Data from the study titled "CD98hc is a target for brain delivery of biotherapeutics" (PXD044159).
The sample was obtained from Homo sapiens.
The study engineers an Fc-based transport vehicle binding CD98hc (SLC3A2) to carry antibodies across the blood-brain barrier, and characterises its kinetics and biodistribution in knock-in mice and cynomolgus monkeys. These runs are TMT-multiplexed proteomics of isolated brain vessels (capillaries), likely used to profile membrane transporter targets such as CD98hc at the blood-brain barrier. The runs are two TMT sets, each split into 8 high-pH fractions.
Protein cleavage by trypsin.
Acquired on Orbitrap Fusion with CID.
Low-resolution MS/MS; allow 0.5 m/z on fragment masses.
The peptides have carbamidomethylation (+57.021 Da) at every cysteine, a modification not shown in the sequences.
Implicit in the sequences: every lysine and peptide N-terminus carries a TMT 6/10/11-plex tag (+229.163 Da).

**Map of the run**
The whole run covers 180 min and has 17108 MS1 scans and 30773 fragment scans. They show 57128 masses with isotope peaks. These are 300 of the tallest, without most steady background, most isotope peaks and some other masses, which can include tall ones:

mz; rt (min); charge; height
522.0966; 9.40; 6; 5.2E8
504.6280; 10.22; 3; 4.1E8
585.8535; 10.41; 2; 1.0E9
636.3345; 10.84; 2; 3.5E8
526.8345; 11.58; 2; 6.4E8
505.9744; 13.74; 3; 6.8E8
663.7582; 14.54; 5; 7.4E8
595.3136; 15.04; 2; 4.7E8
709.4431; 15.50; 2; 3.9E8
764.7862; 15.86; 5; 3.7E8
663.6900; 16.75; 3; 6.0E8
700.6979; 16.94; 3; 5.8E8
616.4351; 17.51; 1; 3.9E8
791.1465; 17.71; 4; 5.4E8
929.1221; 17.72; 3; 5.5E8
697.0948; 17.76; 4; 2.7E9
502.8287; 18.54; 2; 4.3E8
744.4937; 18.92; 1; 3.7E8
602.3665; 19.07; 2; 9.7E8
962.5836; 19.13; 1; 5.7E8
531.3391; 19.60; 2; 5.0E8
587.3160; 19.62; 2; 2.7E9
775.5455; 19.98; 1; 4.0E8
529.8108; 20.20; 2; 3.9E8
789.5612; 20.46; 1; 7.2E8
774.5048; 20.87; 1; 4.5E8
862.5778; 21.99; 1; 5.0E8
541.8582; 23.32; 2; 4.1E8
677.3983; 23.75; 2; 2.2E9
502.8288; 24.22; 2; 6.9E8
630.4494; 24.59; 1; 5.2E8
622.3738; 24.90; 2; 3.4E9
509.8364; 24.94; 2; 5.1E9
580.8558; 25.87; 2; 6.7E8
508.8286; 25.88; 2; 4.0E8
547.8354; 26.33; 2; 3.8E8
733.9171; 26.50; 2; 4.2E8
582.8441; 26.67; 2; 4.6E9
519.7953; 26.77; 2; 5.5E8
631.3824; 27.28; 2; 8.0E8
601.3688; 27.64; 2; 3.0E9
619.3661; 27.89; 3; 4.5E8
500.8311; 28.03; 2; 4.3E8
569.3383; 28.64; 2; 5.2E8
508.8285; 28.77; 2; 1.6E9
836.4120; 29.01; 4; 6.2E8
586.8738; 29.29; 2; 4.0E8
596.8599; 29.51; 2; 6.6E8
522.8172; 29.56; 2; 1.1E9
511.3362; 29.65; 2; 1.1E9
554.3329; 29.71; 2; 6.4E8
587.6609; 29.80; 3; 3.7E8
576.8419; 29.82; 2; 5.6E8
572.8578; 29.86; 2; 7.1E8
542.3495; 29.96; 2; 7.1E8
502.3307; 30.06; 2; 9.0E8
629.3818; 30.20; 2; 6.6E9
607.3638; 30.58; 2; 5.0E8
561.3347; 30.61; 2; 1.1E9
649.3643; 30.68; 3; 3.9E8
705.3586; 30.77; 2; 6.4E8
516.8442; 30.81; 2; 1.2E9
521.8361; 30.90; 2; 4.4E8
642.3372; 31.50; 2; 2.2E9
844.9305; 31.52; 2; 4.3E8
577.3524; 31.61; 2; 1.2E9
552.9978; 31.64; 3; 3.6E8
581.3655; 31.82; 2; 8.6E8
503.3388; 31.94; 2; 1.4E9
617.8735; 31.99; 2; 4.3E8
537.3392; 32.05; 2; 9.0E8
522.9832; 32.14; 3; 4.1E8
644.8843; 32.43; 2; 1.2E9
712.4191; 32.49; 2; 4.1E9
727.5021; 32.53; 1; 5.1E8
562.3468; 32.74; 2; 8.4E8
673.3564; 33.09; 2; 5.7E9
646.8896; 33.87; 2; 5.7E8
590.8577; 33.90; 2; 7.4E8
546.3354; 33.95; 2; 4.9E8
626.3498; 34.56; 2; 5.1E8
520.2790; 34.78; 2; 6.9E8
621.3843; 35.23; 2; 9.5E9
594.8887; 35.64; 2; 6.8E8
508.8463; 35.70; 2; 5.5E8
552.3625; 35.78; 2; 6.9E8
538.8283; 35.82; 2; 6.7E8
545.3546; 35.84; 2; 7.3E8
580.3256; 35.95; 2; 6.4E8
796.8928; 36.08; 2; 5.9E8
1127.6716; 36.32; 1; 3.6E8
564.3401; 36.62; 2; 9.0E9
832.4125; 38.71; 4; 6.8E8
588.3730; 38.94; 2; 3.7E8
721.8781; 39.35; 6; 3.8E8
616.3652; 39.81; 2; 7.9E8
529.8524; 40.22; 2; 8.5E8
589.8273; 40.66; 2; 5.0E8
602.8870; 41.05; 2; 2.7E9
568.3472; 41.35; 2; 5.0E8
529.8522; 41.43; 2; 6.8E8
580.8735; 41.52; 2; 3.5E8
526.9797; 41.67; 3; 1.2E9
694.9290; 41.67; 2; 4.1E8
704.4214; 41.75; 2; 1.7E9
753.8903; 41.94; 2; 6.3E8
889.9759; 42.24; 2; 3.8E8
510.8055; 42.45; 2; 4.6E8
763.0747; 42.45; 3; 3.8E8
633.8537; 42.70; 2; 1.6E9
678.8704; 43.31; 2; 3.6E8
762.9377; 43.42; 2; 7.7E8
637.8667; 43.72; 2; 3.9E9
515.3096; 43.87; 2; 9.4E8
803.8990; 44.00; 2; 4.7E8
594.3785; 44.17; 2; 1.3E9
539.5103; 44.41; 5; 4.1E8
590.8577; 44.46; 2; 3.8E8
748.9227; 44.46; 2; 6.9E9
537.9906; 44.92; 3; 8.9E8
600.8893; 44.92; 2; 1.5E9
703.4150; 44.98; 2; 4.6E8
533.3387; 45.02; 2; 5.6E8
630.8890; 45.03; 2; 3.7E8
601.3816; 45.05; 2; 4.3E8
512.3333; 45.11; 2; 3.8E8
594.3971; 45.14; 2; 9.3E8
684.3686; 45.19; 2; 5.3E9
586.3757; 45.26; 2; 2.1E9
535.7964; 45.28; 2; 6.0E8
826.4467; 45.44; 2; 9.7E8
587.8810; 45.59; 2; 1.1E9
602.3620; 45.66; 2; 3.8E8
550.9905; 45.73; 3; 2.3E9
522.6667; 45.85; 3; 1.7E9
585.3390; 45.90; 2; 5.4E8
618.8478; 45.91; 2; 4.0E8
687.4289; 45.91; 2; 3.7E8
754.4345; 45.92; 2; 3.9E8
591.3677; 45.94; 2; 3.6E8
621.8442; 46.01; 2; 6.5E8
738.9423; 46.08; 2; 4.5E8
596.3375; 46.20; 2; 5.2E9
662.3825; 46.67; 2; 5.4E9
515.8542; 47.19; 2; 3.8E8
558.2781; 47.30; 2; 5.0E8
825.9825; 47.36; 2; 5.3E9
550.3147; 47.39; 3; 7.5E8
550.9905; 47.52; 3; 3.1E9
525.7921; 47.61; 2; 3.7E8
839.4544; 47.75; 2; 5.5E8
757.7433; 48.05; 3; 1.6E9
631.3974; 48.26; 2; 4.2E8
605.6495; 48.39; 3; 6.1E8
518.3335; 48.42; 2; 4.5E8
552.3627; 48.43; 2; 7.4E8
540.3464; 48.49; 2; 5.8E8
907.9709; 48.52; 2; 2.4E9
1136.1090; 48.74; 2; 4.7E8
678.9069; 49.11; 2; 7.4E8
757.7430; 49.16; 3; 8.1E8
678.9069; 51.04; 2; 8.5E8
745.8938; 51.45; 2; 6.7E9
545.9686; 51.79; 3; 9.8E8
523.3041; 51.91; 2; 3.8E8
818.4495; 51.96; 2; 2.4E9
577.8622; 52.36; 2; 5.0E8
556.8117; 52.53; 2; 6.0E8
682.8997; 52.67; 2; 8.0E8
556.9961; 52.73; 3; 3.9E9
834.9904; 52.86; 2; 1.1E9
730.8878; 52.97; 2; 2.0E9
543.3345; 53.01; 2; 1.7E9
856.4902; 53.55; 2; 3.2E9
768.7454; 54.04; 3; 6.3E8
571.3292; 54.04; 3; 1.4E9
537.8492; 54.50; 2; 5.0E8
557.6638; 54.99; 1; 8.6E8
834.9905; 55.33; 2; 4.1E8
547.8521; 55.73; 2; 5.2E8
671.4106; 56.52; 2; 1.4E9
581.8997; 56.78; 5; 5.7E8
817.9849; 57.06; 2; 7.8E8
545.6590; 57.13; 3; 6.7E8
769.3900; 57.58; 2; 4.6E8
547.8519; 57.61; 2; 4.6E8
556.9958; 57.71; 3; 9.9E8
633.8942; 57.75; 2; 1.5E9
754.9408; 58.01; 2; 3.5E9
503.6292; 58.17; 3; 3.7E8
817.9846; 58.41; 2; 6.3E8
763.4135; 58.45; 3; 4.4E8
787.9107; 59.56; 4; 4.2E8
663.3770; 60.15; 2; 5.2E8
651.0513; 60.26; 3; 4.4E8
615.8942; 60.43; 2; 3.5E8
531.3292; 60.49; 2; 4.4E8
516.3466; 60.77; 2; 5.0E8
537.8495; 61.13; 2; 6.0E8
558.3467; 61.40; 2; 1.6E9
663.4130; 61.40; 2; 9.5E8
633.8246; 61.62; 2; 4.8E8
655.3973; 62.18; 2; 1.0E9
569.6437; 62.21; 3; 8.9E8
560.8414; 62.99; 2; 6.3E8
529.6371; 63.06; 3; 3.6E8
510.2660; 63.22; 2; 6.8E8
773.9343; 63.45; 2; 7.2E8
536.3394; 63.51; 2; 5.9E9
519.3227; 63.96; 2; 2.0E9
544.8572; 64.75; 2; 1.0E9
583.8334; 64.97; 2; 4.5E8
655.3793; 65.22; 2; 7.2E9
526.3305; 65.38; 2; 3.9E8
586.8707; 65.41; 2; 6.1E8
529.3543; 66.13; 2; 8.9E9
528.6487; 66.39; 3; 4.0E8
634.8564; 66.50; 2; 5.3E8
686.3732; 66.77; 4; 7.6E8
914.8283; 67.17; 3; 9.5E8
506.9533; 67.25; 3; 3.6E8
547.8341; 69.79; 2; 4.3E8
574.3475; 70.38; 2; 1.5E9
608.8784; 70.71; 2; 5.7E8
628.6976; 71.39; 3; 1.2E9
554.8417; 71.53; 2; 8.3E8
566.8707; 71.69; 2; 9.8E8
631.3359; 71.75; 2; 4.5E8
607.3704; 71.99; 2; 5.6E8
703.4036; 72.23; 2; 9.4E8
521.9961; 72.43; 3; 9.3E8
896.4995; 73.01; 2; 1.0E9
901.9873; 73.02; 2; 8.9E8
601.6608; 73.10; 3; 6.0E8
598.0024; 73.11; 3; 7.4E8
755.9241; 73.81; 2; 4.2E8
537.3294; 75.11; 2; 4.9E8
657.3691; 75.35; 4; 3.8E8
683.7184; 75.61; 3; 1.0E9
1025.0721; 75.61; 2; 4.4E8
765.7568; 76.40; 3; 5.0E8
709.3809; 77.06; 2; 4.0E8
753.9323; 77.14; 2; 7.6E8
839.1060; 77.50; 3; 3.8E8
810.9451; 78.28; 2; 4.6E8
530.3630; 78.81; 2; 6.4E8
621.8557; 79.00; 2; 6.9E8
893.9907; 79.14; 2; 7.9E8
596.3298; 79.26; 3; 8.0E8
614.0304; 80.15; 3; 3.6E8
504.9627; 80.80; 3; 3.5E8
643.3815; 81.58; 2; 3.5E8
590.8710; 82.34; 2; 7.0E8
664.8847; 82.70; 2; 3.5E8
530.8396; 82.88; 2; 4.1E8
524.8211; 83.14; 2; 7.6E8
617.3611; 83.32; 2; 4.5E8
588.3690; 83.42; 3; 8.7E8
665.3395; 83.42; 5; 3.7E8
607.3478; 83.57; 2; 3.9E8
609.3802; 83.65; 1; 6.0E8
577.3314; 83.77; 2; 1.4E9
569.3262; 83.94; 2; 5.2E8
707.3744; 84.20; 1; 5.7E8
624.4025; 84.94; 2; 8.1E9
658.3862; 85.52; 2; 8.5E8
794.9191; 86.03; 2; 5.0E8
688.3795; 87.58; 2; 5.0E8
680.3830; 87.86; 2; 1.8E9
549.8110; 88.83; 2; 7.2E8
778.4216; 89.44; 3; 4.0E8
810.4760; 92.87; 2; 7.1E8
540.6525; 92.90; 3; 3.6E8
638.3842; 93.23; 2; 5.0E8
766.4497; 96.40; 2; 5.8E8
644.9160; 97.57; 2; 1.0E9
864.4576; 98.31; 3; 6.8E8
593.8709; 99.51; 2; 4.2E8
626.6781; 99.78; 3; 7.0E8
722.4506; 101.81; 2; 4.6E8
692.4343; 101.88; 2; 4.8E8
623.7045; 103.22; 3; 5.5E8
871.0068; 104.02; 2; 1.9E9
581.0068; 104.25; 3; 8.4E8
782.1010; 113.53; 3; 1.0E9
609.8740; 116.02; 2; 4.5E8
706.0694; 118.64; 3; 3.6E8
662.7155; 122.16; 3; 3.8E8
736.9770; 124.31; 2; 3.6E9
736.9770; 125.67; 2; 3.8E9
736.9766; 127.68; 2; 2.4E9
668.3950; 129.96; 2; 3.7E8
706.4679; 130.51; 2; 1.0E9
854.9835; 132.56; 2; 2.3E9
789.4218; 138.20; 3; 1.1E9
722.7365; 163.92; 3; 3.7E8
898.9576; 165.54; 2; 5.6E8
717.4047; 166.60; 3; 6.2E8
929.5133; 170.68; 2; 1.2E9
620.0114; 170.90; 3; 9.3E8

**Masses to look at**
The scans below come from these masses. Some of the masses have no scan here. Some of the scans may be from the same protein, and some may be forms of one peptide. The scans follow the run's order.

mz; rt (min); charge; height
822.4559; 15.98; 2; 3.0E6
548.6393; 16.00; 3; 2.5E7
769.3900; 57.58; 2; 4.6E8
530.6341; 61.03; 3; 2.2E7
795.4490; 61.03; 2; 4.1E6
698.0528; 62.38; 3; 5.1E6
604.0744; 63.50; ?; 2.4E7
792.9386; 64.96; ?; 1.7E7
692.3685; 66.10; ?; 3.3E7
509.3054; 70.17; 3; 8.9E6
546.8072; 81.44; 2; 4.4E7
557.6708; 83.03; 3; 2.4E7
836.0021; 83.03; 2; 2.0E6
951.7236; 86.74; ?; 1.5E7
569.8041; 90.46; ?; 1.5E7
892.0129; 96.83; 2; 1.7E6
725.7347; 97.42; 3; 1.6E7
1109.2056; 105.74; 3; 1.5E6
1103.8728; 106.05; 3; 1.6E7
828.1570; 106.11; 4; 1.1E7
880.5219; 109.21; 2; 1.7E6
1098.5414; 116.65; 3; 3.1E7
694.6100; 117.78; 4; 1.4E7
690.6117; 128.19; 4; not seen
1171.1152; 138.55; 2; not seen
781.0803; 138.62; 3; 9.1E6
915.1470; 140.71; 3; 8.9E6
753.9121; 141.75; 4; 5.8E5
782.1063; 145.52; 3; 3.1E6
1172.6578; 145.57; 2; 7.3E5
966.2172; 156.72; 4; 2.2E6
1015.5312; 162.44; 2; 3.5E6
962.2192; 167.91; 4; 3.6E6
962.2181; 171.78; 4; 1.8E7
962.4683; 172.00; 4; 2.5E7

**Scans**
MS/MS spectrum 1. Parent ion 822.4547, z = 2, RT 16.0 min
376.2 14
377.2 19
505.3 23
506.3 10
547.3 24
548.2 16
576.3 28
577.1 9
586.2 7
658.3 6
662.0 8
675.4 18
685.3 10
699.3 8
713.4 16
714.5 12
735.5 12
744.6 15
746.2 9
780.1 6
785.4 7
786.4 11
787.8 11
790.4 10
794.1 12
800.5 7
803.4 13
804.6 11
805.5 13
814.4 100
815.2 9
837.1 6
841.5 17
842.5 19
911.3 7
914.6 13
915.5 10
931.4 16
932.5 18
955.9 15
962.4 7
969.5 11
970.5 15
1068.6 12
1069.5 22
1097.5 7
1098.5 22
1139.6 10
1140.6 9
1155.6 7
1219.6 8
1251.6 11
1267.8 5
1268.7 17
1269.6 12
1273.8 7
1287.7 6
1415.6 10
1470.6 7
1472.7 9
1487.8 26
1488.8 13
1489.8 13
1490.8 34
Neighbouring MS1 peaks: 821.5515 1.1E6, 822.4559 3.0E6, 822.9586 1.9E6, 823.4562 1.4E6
Suggested sequence: FQAHQQQGNK
Posterior probability: 99%
Lower-ranked matches: none close
From: Guanine nucleotide-exchange factor SEC12 (PREB, Q9HCU5)
Annotation:
376.2: y1
377.2: b1
505.3: b2
506.3: b2 isotope
547.3: y3
576.3: b3
577.1: b3 isotope
658.3: y4-17
675.4: y4
685.3: a4
713.4: b4
785.4: y5-18
786.4: y5-17
803.4: y5
814.4: prec-17^2
841.5: b5
931.4: y6
969.5: b6
1068.6: y7
1069.5: a7
1097.5: b7
1139.6: y8
1251.6: b9-17
1267.8: y9
1268.7: b9
1269.6: b9 isotope

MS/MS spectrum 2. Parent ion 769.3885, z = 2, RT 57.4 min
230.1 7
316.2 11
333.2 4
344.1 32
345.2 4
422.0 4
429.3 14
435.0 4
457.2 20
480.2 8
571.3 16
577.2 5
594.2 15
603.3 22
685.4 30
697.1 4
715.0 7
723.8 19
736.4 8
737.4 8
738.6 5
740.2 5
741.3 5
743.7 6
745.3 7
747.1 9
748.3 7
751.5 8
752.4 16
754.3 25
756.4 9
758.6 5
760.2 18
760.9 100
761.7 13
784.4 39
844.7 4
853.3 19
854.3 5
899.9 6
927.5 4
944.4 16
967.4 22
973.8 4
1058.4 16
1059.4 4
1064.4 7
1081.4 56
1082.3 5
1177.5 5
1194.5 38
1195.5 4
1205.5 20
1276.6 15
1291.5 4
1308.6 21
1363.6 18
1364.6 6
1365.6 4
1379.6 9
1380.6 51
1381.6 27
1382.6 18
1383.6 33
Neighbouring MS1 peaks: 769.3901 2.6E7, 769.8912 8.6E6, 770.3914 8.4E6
Suggested sequence: NINNVCNFASR
Posterior probability: 99%
Lower-ranked matches: none close
From: Collagen alpha-1(IV) chain (COL4A1, P02462) (or a close relative)
Annotation:
316.2: a1
333.2: y3
344.1: b1
429.3: a2
457.2: b2
480.2: y4
571.3: b3
577.2: y5-17
594.2: y5
685.4: b4
754.3: y6
756.4: a5
760.2: prec-18^2
784.4: b5
853.3: y7
854.3: y7 isotope
927.5: b6-17
944.4: b6
967.4: y8
1058.4: b7
1059.4: b7 isotope
1064.4: y9-17
1081.4: y9
1082.3: y9 isotope
1194.5: y10
1195.5: y10 isotope
1205.5: b8
1276.6: b9
1363.6: b10
1364.6: b10 isotope

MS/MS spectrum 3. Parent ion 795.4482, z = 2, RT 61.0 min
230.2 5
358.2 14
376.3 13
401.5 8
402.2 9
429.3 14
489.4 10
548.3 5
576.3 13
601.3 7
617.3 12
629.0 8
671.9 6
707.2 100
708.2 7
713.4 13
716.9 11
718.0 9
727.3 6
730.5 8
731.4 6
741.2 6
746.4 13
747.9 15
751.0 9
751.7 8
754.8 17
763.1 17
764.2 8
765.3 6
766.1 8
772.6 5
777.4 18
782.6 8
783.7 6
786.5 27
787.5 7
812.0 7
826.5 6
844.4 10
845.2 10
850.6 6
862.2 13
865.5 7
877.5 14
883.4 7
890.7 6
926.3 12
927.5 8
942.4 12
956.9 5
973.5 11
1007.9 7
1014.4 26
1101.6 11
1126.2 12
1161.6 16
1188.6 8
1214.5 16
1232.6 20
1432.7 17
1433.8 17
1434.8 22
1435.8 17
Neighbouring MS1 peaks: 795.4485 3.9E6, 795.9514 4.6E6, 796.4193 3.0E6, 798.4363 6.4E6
Suggested sequence: QAFHMEQLK
Posterior probability: 99%
Lower-ranked matches: none close
From: SWI/SNF complex subunit SMARCC2 (SMARCC2, Q8TAQ2)
Annotation:
358.2: b1
376.3: y1
429.3: b2
489.4: y2
548.3: a3
576.3: b3
617.3: y3
713.4: b4
746.4: y4
786.5: prec-18^2
844.4: b5
877.5: y5
973.5: b6
1014.4: y6
1101.6: b7
1161.6: y7
1214.5: b8
1232.6: y8

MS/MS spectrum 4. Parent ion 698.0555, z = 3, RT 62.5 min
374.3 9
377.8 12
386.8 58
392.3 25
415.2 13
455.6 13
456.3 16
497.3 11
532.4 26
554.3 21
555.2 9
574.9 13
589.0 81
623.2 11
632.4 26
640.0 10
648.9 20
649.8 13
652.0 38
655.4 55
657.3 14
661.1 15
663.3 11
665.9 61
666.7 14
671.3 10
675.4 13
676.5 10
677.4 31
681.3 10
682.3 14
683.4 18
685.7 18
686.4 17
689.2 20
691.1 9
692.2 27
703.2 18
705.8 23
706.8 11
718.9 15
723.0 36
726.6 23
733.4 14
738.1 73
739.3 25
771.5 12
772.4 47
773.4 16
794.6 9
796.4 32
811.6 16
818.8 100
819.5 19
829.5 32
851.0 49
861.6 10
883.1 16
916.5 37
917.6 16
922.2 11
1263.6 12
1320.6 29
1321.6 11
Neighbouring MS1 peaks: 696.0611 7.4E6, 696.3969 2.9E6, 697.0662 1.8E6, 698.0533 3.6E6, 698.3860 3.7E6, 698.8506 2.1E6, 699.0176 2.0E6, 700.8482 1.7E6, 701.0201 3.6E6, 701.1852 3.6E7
Suggested sequence: GPP(ox)GGQGPP(ox)GLSGP(ox)P(ox)GIK
Posterior probability: 35%
Lower-ranked matches: none close
From: Collagen alpha-1(IV) chain (COL4A1, P02462), if the peptide is right
Annotation:
386.8: y5^2
415.2: y6^2
497.3: b3
532.4: b10^2
554.3: b4
555.2: b4 isotope
589.0: b11^2
632.4: b12^2
640.0: y11-18^2
648.9: y11^2
652.0: b13-18^2
661.1: b13^2
677.4: y12^2
692.2: prec-18^3
772.4: y5
773.4: y5 isotope
796.4: b7
829.5: y6
916.5: y7
917.6: y7 isotope
1263.6: b12
1320.6: b13
1321.6: b13 isotope

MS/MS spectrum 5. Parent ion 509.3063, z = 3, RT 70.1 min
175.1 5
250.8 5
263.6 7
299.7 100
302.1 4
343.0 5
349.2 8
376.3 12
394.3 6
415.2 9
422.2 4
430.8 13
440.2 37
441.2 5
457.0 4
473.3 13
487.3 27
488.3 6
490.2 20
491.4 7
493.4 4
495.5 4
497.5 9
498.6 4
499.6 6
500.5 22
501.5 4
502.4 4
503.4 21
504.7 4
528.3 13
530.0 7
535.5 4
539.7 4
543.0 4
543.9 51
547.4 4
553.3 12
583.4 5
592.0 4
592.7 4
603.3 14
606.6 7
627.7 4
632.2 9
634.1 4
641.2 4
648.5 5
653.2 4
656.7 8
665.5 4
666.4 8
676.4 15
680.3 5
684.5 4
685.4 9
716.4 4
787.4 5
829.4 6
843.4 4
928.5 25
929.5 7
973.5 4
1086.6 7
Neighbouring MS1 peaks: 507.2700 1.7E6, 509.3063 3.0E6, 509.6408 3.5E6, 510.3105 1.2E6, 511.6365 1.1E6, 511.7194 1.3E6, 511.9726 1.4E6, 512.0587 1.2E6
Suggested sequence: RPDVYLLPPAR
Posterior probability: 99%
Lower-ranked matches: none close
From: Immunoglobulin heavy constant mu (IGHM, P01871) (or a close relative)
Annotation:
175.1: y1
299.7: b3^2
415.2: y7^2
430.8: b5^2
440.2: y4
441.2: y4 isotope
487.3: b6^2
503.4: prec-18^3
543.9: b7^2
553.3: y5
632.2: b9-18^2 or b9-17^2
666.4: y6
676.4: b10^2
829.4: y7
928.5: y8
929.5: y8 isotope
973.5: b6
1086.6: b7

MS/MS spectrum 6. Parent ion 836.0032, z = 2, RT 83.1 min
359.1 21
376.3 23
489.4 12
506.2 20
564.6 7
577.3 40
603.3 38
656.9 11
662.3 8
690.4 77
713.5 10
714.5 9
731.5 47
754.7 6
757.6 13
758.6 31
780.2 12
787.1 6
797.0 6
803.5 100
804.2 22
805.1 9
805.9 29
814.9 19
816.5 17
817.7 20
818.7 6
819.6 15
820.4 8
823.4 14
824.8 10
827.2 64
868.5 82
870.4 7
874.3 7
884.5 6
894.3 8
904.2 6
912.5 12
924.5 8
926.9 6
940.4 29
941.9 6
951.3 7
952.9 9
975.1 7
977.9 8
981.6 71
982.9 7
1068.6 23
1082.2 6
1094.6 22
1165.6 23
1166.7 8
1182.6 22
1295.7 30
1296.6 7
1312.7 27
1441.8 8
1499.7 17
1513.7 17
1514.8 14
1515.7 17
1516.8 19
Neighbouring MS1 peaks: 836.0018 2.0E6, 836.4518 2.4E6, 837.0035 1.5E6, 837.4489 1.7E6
Suggested sequence: EFAILHQNLK
Posterior probability: 99%
Lower-ranked matches: none close
From: Sorting nexin-27 (SNX27, Q96L92)
Annotation:
359.1: b1
376.3: y1
489.4: y2
506.2: b2
577.3: b3
603.3: y3
656.9: y9^2
662.3: a4
690.4: b4
731.5: y4
803.5: b5
827.2: prec-18^2
868.5: y5
912.5: a6
940.4: b6
981.6: y6
1068.6: b7
1094.6: y7
1165.6: y8 or b8-17
1182.6: b8
1295.7: b9
1296.6: b9 isotope
1312.7: y9

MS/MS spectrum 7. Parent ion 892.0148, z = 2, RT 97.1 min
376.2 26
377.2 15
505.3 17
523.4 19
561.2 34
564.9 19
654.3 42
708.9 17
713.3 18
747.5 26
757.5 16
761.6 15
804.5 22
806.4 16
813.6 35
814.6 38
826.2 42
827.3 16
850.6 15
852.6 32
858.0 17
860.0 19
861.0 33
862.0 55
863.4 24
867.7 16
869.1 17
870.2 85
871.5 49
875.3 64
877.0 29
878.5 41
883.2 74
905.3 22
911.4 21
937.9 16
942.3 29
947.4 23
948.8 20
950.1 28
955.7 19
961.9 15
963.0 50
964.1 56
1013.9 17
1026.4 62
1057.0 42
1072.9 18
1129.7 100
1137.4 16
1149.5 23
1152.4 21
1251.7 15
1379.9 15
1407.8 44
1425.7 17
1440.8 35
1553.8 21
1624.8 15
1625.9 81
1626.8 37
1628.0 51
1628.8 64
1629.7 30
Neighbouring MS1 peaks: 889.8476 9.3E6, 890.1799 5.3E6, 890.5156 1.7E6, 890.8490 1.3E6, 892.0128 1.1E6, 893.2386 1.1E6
Suggested sequence: LATIERSEMFK
Posterior probability: 99%
Lower-ranked matches: none close
From: Collagen alpha-1(IV) chain (COL4A1, P02462)
Annotation:
376.2: y1
505.3: y2-18
523.4: y2
654.3: y3
757.5: b5
870.2: y5
883.2: prec-18^2
1026.4: y6
1129.7: b8
1251.7: y8-17
1407.8: b10
1440.8: y10

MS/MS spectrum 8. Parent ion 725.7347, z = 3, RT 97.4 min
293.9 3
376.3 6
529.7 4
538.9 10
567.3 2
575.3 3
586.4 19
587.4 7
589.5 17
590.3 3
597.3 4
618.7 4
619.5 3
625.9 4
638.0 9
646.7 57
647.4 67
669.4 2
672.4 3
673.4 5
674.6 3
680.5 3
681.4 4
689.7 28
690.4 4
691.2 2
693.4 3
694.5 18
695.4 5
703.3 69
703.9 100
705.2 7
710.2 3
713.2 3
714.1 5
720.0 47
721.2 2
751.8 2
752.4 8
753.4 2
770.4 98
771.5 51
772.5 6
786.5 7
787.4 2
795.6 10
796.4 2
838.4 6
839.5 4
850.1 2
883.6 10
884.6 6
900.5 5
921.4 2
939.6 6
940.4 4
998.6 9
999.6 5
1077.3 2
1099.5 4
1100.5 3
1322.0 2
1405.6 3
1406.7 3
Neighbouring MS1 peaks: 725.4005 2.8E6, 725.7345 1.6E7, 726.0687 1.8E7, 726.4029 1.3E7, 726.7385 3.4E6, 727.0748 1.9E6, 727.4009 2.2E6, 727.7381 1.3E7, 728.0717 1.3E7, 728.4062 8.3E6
Suggested sequence: FTCTVTHTDLPSPLK
Posterior probability: 99%
Lower-ranked matches: none close
From: Immunoglobulin heavy constant mu (IGHM, P01871) (or a close relative)
Annotation:
376.3: y1
529.7: b7-18^2
538.9: b7^2
586.4: y3
587.4: y3 isotope
589.5: b8^2
638.0: b9-18^2
646.7: b9^2
669.4: y10^2
673.4: y4
694.5: b10-18^2
703.3: b10^2
720.0: prec-18^3
751.8: b11^2
770.4: y5
771.5: y5 isotope
795.6: b12^2
838.4: b5
839.5: b5 isotope
883.6: y6
884.6: y6 isotope
921.4: b6-18
939.6: b6
940.4: b6 isotope
998.6: y7
999.6: y7 isotope
1405.6: b10

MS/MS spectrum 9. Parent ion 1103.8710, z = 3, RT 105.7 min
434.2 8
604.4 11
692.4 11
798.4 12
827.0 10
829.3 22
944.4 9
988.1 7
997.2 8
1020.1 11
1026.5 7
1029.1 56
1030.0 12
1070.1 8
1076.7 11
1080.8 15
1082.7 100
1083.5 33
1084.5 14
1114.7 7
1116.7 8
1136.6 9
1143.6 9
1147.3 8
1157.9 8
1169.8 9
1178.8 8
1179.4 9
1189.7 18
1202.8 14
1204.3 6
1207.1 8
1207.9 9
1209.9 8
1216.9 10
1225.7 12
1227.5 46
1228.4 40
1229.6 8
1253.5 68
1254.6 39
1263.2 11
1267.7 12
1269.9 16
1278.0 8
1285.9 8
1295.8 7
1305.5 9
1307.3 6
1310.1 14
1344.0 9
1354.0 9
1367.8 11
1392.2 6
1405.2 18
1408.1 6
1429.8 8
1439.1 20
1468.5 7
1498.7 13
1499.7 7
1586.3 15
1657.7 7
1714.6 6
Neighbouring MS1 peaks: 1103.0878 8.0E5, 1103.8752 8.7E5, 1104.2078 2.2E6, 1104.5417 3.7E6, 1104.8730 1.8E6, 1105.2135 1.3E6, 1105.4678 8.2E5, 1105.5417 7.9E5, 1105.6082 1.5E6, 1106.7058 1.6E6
Suggested sequence: GFP(ox)GPP(ox)GPDGLP(ox)GSM(ox)GPP(ox)GTPSVDHGFLVTR
Posterior probability: 70%
Lower-ranked matches: none close
From: Collagen alpha-1(IV) chain (COL4A1, P02462), if the peptide is right
Annotation:
434.2: b2
604.4: b4
692.4: y6
798.4: y15^2
827.0: y16^2
829.3: y7
944.4: y8
1020.1: y20-18^2
1026.5: y9-17
1029.1: y20^2
1076.7: y21-18^2
1227.5: y11
1228.4: y11 isotope
1253.5: b11
1254.6: b11 isotope
1305.5: y26^2
1354.0: y27^2
1429.8: y29-18^2
1439.1: y29^2
1468.5: b28^2
1498.7: y14
1499.7: y14 isotope
1657.7: b15
1714.6: b16

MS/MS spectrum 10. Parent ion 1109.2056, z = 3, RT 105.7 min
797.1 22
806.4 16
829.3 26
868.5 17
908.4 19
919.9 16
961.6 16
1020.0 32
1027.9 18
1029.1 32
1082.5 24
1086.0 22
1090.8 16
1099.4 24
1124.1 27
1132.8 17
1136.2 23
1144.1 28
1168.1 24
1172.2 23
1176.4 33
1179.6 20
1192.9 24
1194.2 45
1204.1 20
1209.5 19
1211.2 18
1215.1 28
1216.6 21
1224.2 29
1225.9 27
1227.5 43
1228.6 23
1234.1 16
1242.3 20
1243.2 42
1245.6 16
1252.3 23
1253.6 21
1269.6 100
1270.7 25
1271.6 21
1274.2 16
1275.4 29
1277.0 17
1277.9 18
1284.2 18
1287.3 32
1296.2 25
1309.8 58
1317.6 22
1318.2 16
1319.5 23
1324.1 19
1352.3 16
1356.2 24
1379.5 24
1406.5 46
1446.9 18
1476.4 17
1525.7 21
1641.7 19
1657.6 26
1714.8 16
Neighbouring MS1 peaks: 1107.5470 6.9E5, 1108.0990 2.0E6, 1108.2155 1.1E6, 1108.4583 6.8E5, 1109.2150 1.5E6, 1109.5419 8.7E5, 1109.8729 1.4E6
Suggested sequence: GFP(ox)GP(ox)P(ox)GPDGLP(ox)GSMGP(ox)P(ox)GTPSVDHGFLVTR
Posterior probability: 25%
Lower-ranked matches: GFP(ox)GP(ox)P(ox)GPDGLP(ox)GSMGPP(ox)GTP(ox)SVDHGFLVTR [10%]
Positional isomers that this scan does not fully resolve.
From: Collagen alpha-1(IV) chain (COL4A1, P02462), if the peptide is right
Annotation (top candidate):
806.4: y15^2
829.3: y7 or b15^2
1020.0: y20-18^2
1029.1: y20^2
1099.4: b9
1209.5: y11-18
1227.5: y11
1228.6: y11 isotope
1269.6: b11
1270.7: b11 isotope
1317.6: b25^2
1476.4: b28^2
1525.7: b29^2
1657.6: b15
1714.8: b16

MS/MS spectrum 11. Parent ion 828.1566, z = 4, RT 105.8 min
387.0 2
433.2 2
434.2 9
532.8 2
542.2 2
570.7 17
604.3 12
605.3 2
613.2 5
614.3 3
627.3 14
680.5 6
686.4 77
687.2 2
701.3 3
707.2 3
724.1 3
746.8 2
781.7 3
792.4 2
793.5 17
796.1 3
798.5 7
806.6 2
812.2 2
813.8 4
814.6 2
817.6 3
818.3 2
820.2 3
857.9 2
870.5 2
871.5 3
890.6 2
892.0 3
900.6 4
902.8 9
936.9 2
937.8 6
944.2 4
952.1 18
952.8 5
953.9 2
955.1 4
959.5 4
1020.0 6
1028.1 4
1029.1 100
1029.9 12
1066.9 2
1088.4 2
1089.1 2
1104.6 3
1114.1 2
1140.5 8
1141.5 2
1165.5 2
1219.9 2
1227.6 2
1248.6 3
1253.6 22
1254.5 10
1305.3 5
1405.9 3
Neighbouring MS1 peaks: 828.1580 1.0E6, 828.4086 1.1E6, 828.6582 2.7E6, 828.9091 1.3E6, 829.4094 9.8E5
Suggested sequence: no reliable match

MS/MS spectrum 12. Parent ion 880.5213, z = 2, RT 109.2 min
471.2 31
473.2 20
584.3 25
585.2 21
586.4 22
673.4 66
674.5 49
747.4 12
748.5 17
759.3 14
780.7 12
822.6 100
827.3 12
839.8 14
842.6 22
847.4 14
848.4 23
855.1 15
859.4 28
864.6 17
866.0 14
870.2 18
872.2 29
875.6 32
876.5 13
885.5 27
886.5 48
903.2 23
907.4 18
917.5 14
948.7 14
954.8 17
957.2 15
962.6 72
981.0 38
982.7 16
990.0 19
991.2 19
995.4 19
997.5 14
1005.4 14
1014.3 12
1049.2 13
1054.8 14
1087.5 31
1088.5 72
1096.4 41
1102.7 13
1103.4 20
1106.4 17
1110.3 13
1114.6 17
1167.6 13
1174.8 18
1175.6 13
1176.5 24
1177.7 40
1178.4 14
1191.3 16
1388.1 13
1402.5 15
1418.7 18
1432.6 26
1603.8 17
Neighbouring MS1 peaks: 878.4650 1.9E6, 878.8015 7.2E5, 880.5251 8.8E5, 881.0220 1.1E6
Suggested sequence: LQIYQPDSPLK
Posterior probability: 98%
Lower-ranked matches: none close
From: Ral GTPase-activating protein subunit alpha-1 (RALGAPA1, Q6GYQ0)
Annotation:
471.2: b2
584.3: b3
586.4: y3
673.4: y4
747.4: b4
847.4: a5
875.6: b5
876.5: b5 isotope
885.5: y6
1087.5: b7
1176.5: y8

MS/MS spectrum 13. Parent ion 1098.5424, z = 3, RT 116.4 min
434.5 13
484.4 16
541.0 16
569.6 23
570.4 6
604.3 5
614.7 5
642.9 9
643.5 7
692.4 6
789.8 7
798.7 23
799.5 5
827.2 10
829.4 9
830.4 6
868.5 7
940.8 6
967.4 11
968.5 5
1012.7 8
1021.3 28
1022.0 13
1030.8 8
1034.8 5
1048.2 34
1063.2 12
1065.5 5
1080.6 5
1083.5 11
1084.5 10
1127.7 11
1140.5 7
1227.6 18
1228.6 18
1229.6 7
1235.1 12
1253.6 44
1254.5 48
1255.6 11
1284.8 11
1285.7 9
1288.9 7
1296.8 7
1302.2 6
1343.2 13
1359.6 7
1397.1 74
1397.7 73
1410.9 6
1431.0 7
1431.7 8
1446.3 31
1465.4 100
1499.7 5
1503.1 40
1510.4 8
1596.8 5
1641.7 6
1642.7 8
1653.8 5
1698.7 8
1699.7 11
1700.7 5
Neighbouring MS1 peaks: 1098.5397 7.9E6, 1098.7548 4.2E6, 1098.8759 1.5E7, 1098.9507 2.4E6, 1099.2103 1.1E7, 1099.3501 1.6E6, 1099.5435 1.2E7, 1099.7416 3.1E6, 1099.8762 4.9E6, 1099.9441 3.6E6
Suggested sequence: GFP(ox)GPP(ox)GPDGLP(ox)GSMGPP(ox)GTPSVDHGFLVTR
Posterior probability: 35%
Lower-ranked matches: none close
From: Collagen alpha-1(IV) chain (COL4A1, P02462), if the peptide is right
Annotation:
604.3: b4
643.5: y19^3
692.4: y6
798.7: y15^2
827.2: y16^2
829.4: y7
830.4: y7 isotope
1021.3: y20^2
1065.5: b9-18
1083.5: b9
1140.5: b10
1227.6: y11
1228.6: y11 isotope
1253.6: b11
1431.0: y29^2
1641.7: b15
1698.7: b16

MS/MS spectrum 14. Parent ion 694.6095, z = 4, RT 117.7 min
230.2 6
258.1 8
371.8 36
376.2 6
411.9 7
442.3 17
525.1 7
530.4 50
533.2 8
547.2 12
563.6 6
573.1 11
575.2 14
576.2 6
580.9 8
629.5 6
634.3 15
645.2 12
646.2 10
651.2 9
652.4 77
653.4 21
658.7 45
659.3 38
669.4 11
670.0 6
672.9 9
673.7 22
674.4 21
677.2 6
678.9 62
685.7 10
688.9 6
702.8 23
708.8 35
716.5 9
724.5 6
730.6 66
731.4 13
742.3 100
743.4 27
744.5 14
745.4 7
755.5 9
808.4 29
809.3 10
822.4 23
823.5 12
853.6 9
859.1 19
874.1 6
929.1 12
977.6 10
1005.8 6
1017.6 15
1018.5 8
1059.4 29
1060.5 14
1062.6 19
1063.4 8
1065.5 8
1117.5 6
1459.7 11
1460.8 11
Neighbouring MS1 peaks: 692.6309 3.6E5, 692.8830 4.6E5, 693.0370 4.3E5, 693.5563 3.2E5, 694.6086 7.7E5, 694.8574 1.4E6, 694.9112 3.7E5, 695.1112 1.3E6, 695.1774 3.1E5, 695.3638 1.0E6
Suggested sequence: IVPLP(ox)GPP(ox)GAEGLP(ox)GSP(ox)GFP(ox)GPQGDR
Posterior probability: 35%
Lower-ranked matches: none close
From: Collagen alpha-1(IV) chain (COL4A1, P02462), if the peptide is right
Annotation:
371.8: y7^2
411.9: b6^2
442.3: b2
530.4: y10^2
580.9: b10^2
634.3: b4-18
652.4: b4
653.4: b4 isotope
658.7: y13^2
730.6: b13^2
742.3: y7
743.4: y7 isotope
808.4: y16^2
822.4: b6
823.5: b6 isotope
859.1: b16^2
929.1: y19^2
977.6: y20^2
1005.8: y21^2
1017.6: b19^2
1059.4: y10
1060.5: y10 isotope
1062.6: y22^2
1459.7: b13
1460.8: b13 isotope

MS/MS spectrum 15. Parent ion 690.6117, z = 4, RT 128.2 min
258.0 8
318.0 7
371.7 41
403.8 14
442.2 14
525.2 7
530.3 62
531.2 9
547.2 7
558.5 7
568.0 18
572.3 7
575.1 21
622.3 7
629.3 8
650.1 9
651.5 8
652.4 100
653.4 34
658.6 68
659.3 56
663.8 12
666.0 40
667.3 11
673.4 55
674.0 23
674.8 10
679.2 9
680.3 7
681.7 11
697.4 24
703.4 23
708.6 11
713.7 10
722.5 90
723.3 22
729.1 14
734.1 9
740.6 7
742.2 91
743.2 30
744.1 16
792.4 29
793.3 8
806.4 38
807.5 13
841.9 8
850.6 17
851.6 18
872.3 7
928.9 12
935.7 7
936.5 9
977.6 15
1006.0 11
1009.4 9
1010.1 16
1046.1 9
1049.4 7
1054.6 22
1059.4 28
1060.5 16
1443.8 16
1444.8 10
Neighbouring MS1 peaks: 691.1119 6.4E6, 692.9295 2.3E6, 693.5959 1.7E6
Suggested sequence: IVPLPGPP(ox)GAEGLP(ox)GSP(ox)GFP(ox)GPQGDR
Posterior probability: 35%
Lower-ranked matches: none close
From: Collagen alpha-1(IV) chain (COL4A1, P02462), if the peptide is right
Annotation:
371.7: y7^2
403.8: b6^2
442.2: b2
530.3: y10^2
572.3: y5
629.3: y6
652.4: b4
653.4: b4 isotope
658.6: y13^2
666.0: b12^2
722.5: b13^2
742.2: y7
743.2: y7 isotope
806.4: b6
841.9: b16-18^2
928.9: y19^2
936.5: b18^2
977.6: y20^2
1006.0: y21^2
1009.4: b19^2
1054.6: y22^2
1059.4: y10
1060.5: y10 isotope
1443.8: b13
1444.8: b13 isotope

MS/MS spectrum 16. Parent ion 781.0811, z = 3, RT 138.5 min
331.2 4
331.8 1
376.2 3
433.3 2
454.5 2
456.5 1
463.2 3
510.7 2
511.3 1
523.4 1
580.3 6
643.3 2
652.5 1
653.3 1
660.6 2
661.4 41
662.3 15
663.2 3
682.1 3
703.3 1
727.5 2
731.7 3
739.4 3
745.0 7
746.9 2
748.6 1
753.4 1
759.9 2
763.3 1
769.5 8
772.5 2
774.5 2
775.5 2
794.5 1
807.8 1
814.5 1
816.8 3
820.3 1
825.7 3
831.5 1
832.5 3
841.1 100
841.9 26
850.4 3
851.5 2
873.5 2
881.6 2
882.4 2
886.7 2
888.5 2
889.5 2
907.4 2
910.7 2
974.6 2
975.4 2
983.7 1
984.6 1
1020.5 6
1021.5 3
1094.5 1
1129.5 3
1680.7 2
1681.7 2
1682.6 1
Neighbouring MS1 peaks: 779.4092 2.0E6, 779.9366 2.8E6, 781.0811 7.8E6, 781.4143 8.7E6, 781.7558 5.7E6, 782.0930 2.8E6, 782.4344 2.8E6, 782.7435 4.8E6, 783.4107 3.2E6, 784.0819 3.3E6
Suggested sequence: YPNVFGIGDCTNLPTSK
Posterior probability: 99%
Lower-ranked matches: none close
From: Sulfide:quinone oxidoreductase, mitochondrial (SQOR, Q9Y6N5)
Annotation:
331.2: y4^2
376.2: y1
463.2: y2
661.4: y4
662.3: y4 isotope
841.1: b13^2
850.4: b5
851.5: b5 isotope
907.4: b6
1020.5: b7
1021.5: b7 isotope
1680.7: b13
1681.7: b13 isotope

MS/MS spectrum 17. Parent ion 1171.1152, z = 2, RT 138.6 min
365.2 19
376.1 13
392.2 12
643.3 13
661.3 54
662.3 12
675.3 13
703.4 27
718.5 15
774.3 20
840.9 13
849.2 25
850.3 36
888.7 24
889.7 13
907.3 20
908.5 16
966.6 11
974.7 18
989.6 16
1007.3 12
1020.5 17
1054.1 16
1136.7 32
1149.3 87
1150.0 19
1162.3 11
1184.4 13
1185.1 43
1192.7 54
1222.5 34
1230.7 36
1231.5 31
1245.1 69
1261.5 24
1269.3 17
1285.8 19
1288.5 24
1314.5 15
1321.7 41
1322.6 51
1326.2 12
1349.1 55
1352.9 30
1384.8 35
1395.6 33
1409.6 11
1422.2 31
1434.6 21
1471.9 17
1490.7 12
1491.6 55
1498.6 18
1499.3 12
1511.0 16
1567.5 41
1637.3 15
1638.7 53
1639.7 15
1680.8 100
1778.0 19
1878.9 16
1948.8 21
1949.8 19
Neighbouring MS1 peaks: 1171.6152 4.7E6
The same neutral mass as scan 16, in a different charge state and at about the same time. The peaks in common include scan 16's b5, b6, b7, b13, y1 and y4.
Suggested sequence: YPNVFGIGDCTNLPTSK
Posterior probability: 99%
Lower-ranked matches: none close
From: Sulfide:quinone oxidoreductase, mitochondrial (SQOR, Q9Y6N5)
Annotation:
365.2: a1
376.1: y1
643.3: y4-18
661.3: y4
662.3: y4 isotope
675.3: a4
703.4: b4
774.3: y5
850.3: b5
888.7: y6
889.7: y6 isotope
907.3: b6
989.6: y7
1020.5: b7
1149.3: y8
1162.3: prec-18^2
1192.7: b9
1321.7: y10
1434.6: y11
1491.6: y12
1567.5: b12
1638.7: y13
1639.7: y13 isotope
1680.8: b13
1778.0: b14
1878.9: b15
1948.8: y16 or b16-17

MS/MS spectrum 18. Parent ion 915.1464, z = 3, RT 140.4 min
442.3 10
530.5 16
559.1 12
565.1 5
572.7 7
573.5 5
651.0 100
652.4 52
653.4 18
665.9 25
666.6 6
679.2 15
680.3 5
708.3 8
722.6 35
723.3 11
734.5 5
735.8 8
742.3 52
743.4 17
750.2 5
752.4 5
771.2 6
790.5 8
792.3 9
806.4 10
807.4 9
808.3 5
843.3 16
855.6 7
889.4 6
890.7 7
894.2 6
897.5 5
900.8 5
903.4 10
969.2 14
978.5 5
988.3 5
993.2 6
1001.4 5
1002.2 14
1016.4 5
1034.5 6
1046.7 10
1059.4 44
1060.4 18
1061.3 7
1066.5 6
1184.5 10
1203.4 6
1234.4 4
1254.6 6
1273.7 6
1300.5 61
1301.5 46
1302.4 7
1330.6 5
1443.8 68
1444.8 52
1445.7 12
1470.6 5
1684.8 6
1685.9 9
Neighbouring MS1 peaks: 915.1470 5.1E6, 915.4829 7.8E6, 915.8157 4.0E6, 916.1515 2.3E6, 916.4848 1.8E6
Suggested sequence: IVPLPGPP(ox)GAEGLPGSP(ox)GFP(ox)GPQGDR
Posterior probability: 60%
Lower-ranked matches: none close
From: Collagen alpha-1(IV) chain (COL4A1, P02462), if the peptide is right
Annotation:
442.3: b2
530.5: y10^2
651.0: y13^2
652.4: b4
653.4: b4 isotope
665.9: b12^2
722.6: b13^2
735.8: y15^2
742.3: y7
743.4: y7 isotope
790.5: b15-18^2
806.4: b6
843.3: b16^2
889.4: y8
969.2: y20^2
1046.7: y22^2
1059.4: y10
1060.4: y10 isotope
1203.4: y12
1273.7: b11
1300.5: y13
1301.5: y13 isotope
1330.6: b12
1443.8: b13
1444.8: b13 isotope
1470.6: y15
1684.8: b16

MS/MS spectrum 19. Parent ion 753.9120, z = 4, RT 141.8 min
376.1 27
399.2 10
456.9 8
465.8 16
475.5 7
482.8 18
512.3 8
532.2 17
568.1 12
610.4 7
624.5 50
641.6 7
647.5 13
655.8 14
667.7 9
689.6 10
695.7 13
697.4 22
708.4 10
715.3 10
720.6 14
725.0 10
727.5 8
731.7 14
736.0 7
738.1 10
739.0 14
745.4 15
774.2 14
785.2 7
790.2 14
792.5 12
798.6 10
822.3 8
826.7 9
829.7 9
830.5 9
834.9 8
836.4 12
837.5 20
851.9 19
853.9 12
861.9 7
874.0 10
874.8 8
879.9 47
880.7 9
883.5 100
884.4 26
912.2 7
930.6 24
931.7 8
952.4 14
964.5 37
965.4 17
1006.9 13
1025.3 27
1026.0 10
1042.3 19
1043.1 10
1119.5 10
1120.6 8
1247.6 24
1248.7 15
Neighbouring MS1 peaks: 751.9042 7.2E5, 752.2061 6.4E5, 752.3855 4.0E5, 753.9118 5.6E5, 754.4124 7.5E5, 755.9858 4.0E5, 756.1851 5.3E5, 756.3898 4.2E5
Suggested sequence: GPQGQPGLP(ox)GLP(ox)GPMGPP(ox)GLP(ox)GIDGVK
Posterior probability: 50%
Lower-ranked matches: GPQGQPGLP(ox)GLPGPM(ox)GPP(ox)GLP(ox)GIDGVK [5%]
Positional isomers that this scan does not fully resolve.
From: Collagen alpha-1(IV) chain (COL4A1, P02462), if the peptide is right
Annotation (top candidate):
376.1: y1
465.8: y7^2
475.5: y2
512.3: b3
532.2: y3
624.5: b11^2
647.5: y4
655.8: y11^2
697.4: b5
798.6: y14^2
851.9: b16^2
883.5: y16^2
930.6: y7
931.7: y7 isotope
964.5: b8
965.4: b8 isotope
1025.3: y19^2
1042.3: b20^2
1247.6: b11
1248.7: b11 isotope

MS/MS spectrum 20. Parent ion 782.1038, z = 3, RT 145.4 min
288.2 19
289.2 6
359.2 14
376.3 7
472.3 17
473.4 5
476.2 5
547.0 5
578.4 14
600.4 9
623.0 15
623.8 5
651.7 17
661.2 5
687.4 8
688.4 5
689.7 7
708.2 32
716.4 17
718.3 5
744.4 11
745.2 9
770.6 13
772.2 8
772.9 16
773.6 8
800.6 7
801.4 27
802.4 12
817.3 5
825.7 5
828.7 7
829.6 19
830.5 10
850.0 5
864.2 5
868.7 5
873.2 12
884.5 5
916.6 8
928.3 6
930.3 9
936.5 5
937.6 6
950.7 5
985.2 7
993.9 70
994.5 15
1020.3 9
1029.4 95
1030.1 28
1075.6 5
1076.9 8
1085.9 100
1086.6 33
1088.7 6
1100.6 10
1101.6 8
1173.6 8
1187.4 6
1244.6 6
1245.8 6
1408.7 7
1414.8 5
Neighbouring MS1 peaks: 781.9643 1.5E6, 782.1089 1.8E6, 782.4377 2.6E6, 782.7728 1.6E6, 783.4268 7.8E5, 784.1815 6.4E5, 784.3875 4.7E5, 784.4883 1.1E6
Suggested sequence: AGSATVLSGSIAGLEGGSQLALR
Posterior probability: 99%
Lower-ranked matches: none close
From: Unconventional myosin-XVIIIa (MYO18A, Q92614)
Annotation:
288.2: y2
359.2: y3
472.3: y4
473.4: y4 isotope
578.4: b11-18^2
600.4: y5
623.0: b12^2
651.7: b13^2
687.4: y6
708.2: b14^2
716.4: b6
744.4: y7
772.9: b15^2
801.4: y8
802.4: y8 isotope
829.6: b17^2 or b7
873.2: b18^2
916.6: b8
930.3: y9
950.7: y20^2
994.5: y21^2
1029.4: b21^2
1085.9: b22^2
1100.6: y11
1101.6: y11 isotope
1173.6: b11
1244.6: b12
1414.8: b14

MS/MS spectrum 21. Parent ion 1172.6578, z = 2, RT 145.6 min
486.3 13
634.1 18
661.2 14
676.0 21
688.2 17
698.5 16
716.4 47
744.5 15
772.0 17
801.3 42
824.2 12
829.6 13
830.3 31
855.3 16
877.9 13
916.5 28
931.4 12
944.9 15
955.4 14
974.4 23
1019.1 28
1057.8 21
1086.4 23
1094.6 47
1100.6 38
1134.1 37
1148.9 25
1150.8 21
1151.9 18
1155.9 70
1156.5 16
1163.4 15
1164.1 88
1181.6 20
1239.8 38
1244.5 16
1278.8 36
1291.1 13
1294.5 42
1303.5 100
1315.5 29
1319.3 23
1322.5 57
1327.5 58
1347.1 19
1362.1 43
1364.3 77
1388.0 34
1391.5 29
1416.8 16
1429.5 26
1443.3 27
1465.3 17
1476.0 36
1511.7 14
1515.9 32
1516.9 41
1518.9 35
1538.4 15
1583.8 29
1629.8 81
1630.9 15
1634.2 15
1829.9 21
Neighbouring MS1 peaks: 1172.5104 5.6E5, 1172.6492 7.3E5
Same neutral mass as scan 20, in a different charge state and at about the same time. Shared peaks include that scan's b6, b8, b12, y7, y8 and y11.
Suggested sequence: AGSATVLSGSIAGLEGGSQLALR
Posterior probability: 90%
Lower-ranked matches: none close
From: Unconventional myosin-XVIIIa (MYO18A, Q92614)
Annotation:
698.5: b6-18
716.4: b6
744.5: y7
801.3: y8
829.6: b7
916.5: b8
955.4: b9-18
1100.6: y11
1244.5: b12
1515.9: y16

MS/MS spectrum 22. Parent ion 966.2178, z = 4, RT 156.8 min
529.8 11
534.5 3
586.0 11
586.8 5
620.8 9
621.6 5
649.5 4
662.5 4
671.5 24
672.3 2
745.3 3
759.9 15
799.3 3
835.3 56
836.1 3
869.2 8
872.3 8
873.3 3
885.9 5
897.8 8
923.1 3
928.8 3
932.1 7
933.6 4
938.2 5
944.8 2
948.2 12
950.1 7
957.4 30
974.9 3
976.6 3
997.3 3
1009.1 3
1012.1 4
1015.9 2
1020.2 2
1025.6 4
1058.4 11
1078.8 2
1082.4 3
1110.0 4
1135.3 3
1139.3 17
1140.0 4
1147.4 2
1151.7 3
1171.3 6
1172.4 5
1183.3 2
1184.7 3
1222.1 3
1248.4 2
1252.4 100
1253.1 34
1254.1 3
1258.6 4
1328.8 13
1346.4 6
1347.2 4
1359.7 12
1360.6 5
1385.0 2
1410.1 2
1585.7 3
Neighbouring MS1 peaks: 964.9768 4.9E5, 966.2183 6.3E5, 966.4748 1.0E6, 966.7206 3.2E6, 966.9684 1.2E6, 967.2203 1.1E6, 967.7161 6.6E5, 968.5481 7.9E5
Suggested sequence: no reliable match

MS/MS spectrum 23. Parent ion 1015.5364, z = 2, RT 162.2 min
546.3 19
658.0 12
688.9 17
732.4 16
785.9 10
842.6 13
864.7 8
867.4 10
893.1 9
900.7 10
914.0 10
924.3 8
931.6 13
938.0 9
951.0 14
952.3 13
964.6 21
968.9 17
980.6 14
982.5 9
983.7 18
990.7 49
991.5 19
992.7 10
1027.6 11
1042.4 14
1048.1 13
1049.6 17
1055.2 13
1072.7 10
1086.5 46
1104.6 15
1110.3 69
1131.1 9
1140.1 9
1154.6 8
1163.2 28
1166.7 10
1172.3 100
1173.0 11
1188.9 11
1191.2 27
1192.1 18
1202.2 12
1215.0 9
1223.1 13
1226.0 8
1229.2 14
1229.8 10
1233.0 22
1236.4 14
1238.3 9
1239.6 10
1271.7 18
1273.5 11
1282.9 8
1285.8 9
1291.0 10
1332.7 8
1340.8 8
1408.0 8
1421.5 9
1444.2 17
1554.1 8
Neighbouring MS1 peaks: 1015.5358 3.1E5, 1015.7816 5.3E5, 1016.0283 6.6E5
Suggested sequence: unidentified

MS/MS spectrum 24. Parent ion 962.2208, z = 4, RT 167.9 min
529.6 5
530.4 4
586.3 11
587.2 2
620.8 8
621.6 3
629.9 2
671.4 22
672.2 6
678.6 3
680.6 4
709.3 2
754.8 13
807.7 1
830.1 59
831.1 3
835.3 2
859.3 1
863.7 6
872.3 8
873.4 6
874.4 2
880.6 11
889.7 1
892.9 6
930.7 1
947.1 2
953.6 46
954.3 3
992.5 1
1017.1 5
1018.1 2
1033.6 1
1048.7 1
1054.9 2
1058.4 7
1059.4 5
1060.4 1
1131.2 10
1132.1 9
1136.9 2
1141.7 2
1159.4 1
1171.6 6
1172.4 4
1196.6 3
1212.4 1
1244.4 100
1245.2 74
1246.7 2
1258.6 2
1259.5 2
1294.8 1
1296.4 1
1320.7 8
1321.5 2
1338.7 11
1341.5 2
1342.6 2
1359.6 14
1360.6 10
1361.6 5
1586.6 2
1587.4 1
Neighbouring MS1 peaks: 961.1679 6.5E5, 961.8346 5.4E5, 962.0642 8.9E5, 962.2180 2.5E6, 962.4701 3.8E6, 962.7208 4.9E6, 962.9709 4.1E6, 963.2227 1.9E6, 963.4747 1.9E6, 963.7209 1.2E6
Suggested sequence: NDYSYWLSTPEPMPMSM(ox)APITGENIRPFISR
Posterior probability: 65%
Lower-ranked matches: NDYSYWLSTPEPMPM(ox)SMAPITGENIRPFISR [20%]
Positional isomers that this scan does not fully resolve.
From: Collagen alpha-1(IV) chain (COL4A1, P02462)
Annotation (top candidate):
586.3: b7^2
678.6: y18^3
754.8: y20^3
830.1: y22^3
863.7: y23^3
872.3: b5
873.4: b5 isotope
1017.1: y18^2
1058.4: b6
1059.4: b6 isotope
1131.2: y20^2
1244.4: y22^2
1320.7: b21-18^2
1338.7: y24^2
1341.5: b9-18
1342.6: b9-18 isotope
1359.6: b9
1360.6: b9 isotope

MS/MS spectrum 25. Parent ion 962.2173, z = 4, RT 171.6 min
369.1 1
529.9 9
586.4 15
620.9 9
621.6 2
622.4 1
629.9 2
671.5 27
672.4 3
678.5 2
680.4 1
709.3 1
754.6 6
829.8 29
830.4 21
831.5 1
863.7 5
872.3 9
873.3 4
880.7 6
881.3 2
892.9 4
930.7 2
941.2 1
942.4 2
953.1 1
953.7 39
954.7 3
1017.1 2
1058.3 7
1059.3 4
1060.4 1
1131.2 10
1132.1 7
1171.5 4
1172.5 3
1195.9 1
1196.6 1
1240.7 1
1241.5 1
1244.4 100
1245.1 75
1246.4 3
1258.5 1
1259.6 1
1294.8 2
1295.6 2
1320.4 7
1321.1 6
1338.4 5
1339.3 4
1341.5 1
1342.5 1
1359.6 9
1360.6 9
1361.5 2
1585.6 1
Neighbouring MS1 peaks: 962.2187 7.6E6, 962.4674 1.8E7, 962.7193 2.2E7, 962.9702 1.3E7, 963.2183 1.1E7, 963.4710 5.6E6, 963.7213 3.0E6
Suggested sequence: NDYSYWLSTPEPMPMSM(ox)APITGENIRPFISR
Posterior probability: 40%
Lower-ranked matches: NDYSYWLSTPEPMPM(ox)SMAPITGENIRPFISR [40%]; NDYSYWLSTPEPM(ox)PMSMAPITGENIRPFISR [10%]
Positional isomers that this scan does not fully resolve.
From: Collagen alpha-1(IV) chain (COL4A1, P02462)
Annotation (top candidate):
529.9: b6^2
586.4: b7^2
620.9: b8-18^2
678.5: y18^3
709.3: b4
754.6: y20^3
829.8: y22^3
863.7: y23^3
872.3: b5
873.3: b5 isotope
1017.1: y18^2
1058.3: b6
1059.3: b6 isotope
1131.2: y20^2
1171.5: b7
1172.5: b7 isotope
1244.4: y22^2
1258.5: b8
1294.8: y23^2
1359.6: b9
1360.6: b9 isotope

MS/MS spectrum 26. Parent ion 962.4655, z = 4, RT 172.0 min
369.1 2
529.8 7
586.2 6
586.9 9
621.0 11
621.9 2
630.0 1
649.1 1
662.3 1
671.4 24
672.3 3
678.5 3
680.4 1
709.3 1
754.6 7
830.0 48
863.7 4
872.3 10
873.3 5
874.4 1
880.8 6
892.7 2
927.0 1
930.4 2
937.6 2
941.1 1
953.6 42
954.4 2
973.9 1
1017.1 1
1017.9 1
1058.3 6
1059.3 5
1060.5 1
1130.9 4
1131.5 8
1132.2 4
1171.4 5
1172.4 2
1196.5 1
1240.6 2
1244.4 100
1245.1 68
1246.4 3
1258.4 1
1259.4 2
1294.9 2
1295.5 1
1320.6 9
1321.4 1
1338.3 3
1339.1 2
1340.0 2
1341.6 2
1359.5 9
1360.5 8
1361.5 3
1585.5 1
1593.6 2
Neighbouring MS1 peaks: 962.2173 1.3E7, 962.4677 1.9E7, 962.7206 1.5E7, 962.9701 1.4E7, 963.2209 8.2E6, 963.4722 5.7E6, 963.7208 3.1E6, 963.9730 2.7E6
Suggested sequence: NDYSYWLSTPEPMPMSM(ox)APITGEN(deam)IRPFISR
Posterior probability: 20%
Lower-ranked matches: NDYSYWLSTPEPMPM(ox)SMAPITGEN(deam)IRPFISR [20%]; NDYSYWLSTPEPM(ox)PMSMAPITGEN(deam)IRPFISR [10%]; NDYSYWLSTPEPMPMSMAPITGEN(deam)IRP(ox)FISR [10%]
Positional isomers that this scan does not fully resolve.
From: Collagen alpha-1(IV) chain (COL4A1, P02462), if the peptide is right
Annotation (top candidate):
529.8: b6^2
671.4: b9-18^2
754.6: y20^3
830.0: y22^3
863.7: y23^3
872.3: b5
873.3: b5 isotope
892.7: y24^3
1058.3: b6
1131.5: y20^2
1171.4: b7
1172.4: b7 isotope
1244.4: y22^2
1258.4: b8
1294.9: y23^2
1320.6: b21-18^2
1359.5: b9
1360.5: b9 isotope

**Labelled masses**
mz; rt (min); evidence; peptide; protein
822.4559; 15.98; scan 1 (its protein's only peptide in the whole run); FQAHQQQGNK; PREB (rests on one peptide)
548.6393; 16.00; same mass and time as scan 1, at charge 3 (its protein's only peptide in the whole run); FQAHQQQGNK; PREB (rests on one peptide)
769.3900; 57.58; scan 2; NINNVCNFASR; COL4A1 (or a close relative)
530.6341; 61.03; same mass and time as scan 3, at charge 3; QAFHMEQLK; SMARCC2
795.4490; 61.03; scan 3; QAFHMEQLK; SMARCC2
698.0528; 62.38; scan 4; GPP(ox)GGQGPP(ox)GLSGP(ox)P(ox)GIK (only a guess); COL4A1, if the peptide is right
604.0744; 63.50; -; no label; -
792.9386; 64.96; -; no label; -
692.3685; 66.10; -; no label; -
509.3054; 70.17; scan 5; RPDVYLLPPAR; IGHM (or a close relative)
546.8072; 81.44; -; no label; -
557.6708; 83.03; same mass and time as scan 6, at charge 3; EFAILHQNLK; SNX27
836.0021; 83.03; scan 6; EFAILHQNLK; SNX27
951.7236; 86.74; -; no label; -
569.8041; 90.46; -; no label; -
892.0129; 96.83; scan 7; LATIERSEMFK; COL4A1
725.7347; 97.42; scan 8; FTCTVTHTDLPSPLK; IGHM (or a close relative)
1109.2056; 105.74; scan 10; GFP(ox)GP(ox)P(ox)GPDGLP(ox)GSMGP(ox)P(ox)GTPSVDHGFLVTR (only a guess); COL4A1, if the peptide is right
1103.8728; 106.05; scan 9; GFP(ox)GPP(ox)GPDGLP(ox)GSM(ox)GPP(ox)GTPSVDHGFLVTR (uncertain); COL4A1, if the peptide is right
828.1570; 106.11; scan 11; no label; -
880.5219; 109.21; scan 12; LQIYQPDSPLK; RALGAPA1
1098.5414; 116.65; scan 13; GFP(ox)GPP(ox)GPDGLP(ox)GSMGPP(ox)GTPSVDHGFLVTR (only a guess); COL4A1, if the peptide is right
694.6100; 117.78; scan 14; IVPLP(ox)GPP(ox)GAEGLP(ox)GSP(ox)GFP(ox)GPQGDR (only a guess); COL4A1, if the peptide is right
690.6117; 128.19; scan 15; IVPLPGPP(ox)GAEGLP(ox)GSP(ox)GFP(ox)GPQGDR (only a guess); COL4A1, if the peptide is right
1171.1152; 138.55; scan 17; YPNVFGIGDCTNLPTSK; SQOR
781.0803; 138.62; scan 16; YPNVFGIGDCTNLPTSK; SQOR
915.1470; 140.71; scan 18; IVPLPGPP(ox)GAEGLPGSP(ox)GFP(ox)GPQGDR (uncertain); COL4A1, if the peptide is right
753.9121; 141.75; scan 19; GPQGQPGLP(ox)GLP(ox)GPMGPP(ox)GLP(ox)GIDGVK (uncertain); COL4A1, if the peptide is right
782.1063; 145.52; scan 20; AGSATVLSGSIAGLEGGSQLALR; MYO18A
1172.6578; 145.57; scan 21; AGSATVLSGSIAGLEGGSQLALR; MYO18A
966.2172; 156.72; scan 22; no label; -
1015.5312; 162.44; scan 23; no label; -
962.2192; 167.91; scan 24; NDYSYWLSTPEPMPMSM(ox)APITGENIRPFISR (site uncertain); COL4A1
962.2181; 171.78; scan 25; NDYSYWLSTPEPMPMSM(ox)APITGENIRPFISR (site uncertain); COL4A1
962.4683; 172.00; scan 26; NDYSYWLSTPEPMPMSM(ox)APITGEN(deam)IRPFISR (only a guess); COL4A1, if the peptide is right

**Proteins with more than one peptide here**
- Scans 2, 7, 24 and 25: 3 peptides of Collagen alpha-1(IV) chain (COL4A1, P02462). These scans cover residues 1506-1547 and 1633-1643 of its 1669 residues. 1 of the peptides could also come from a close relative. Scans 4, 9, 10, 13, 14, 15, 18, 19 and 26 may belong here too.
- Scans 5 and 8: 2 peptides of Immunoglobulin heavy constant mu (IGHM, P01871). These scans cover residues 301-315 and 328-338 of its 474 residues. Each could also come from a close relative.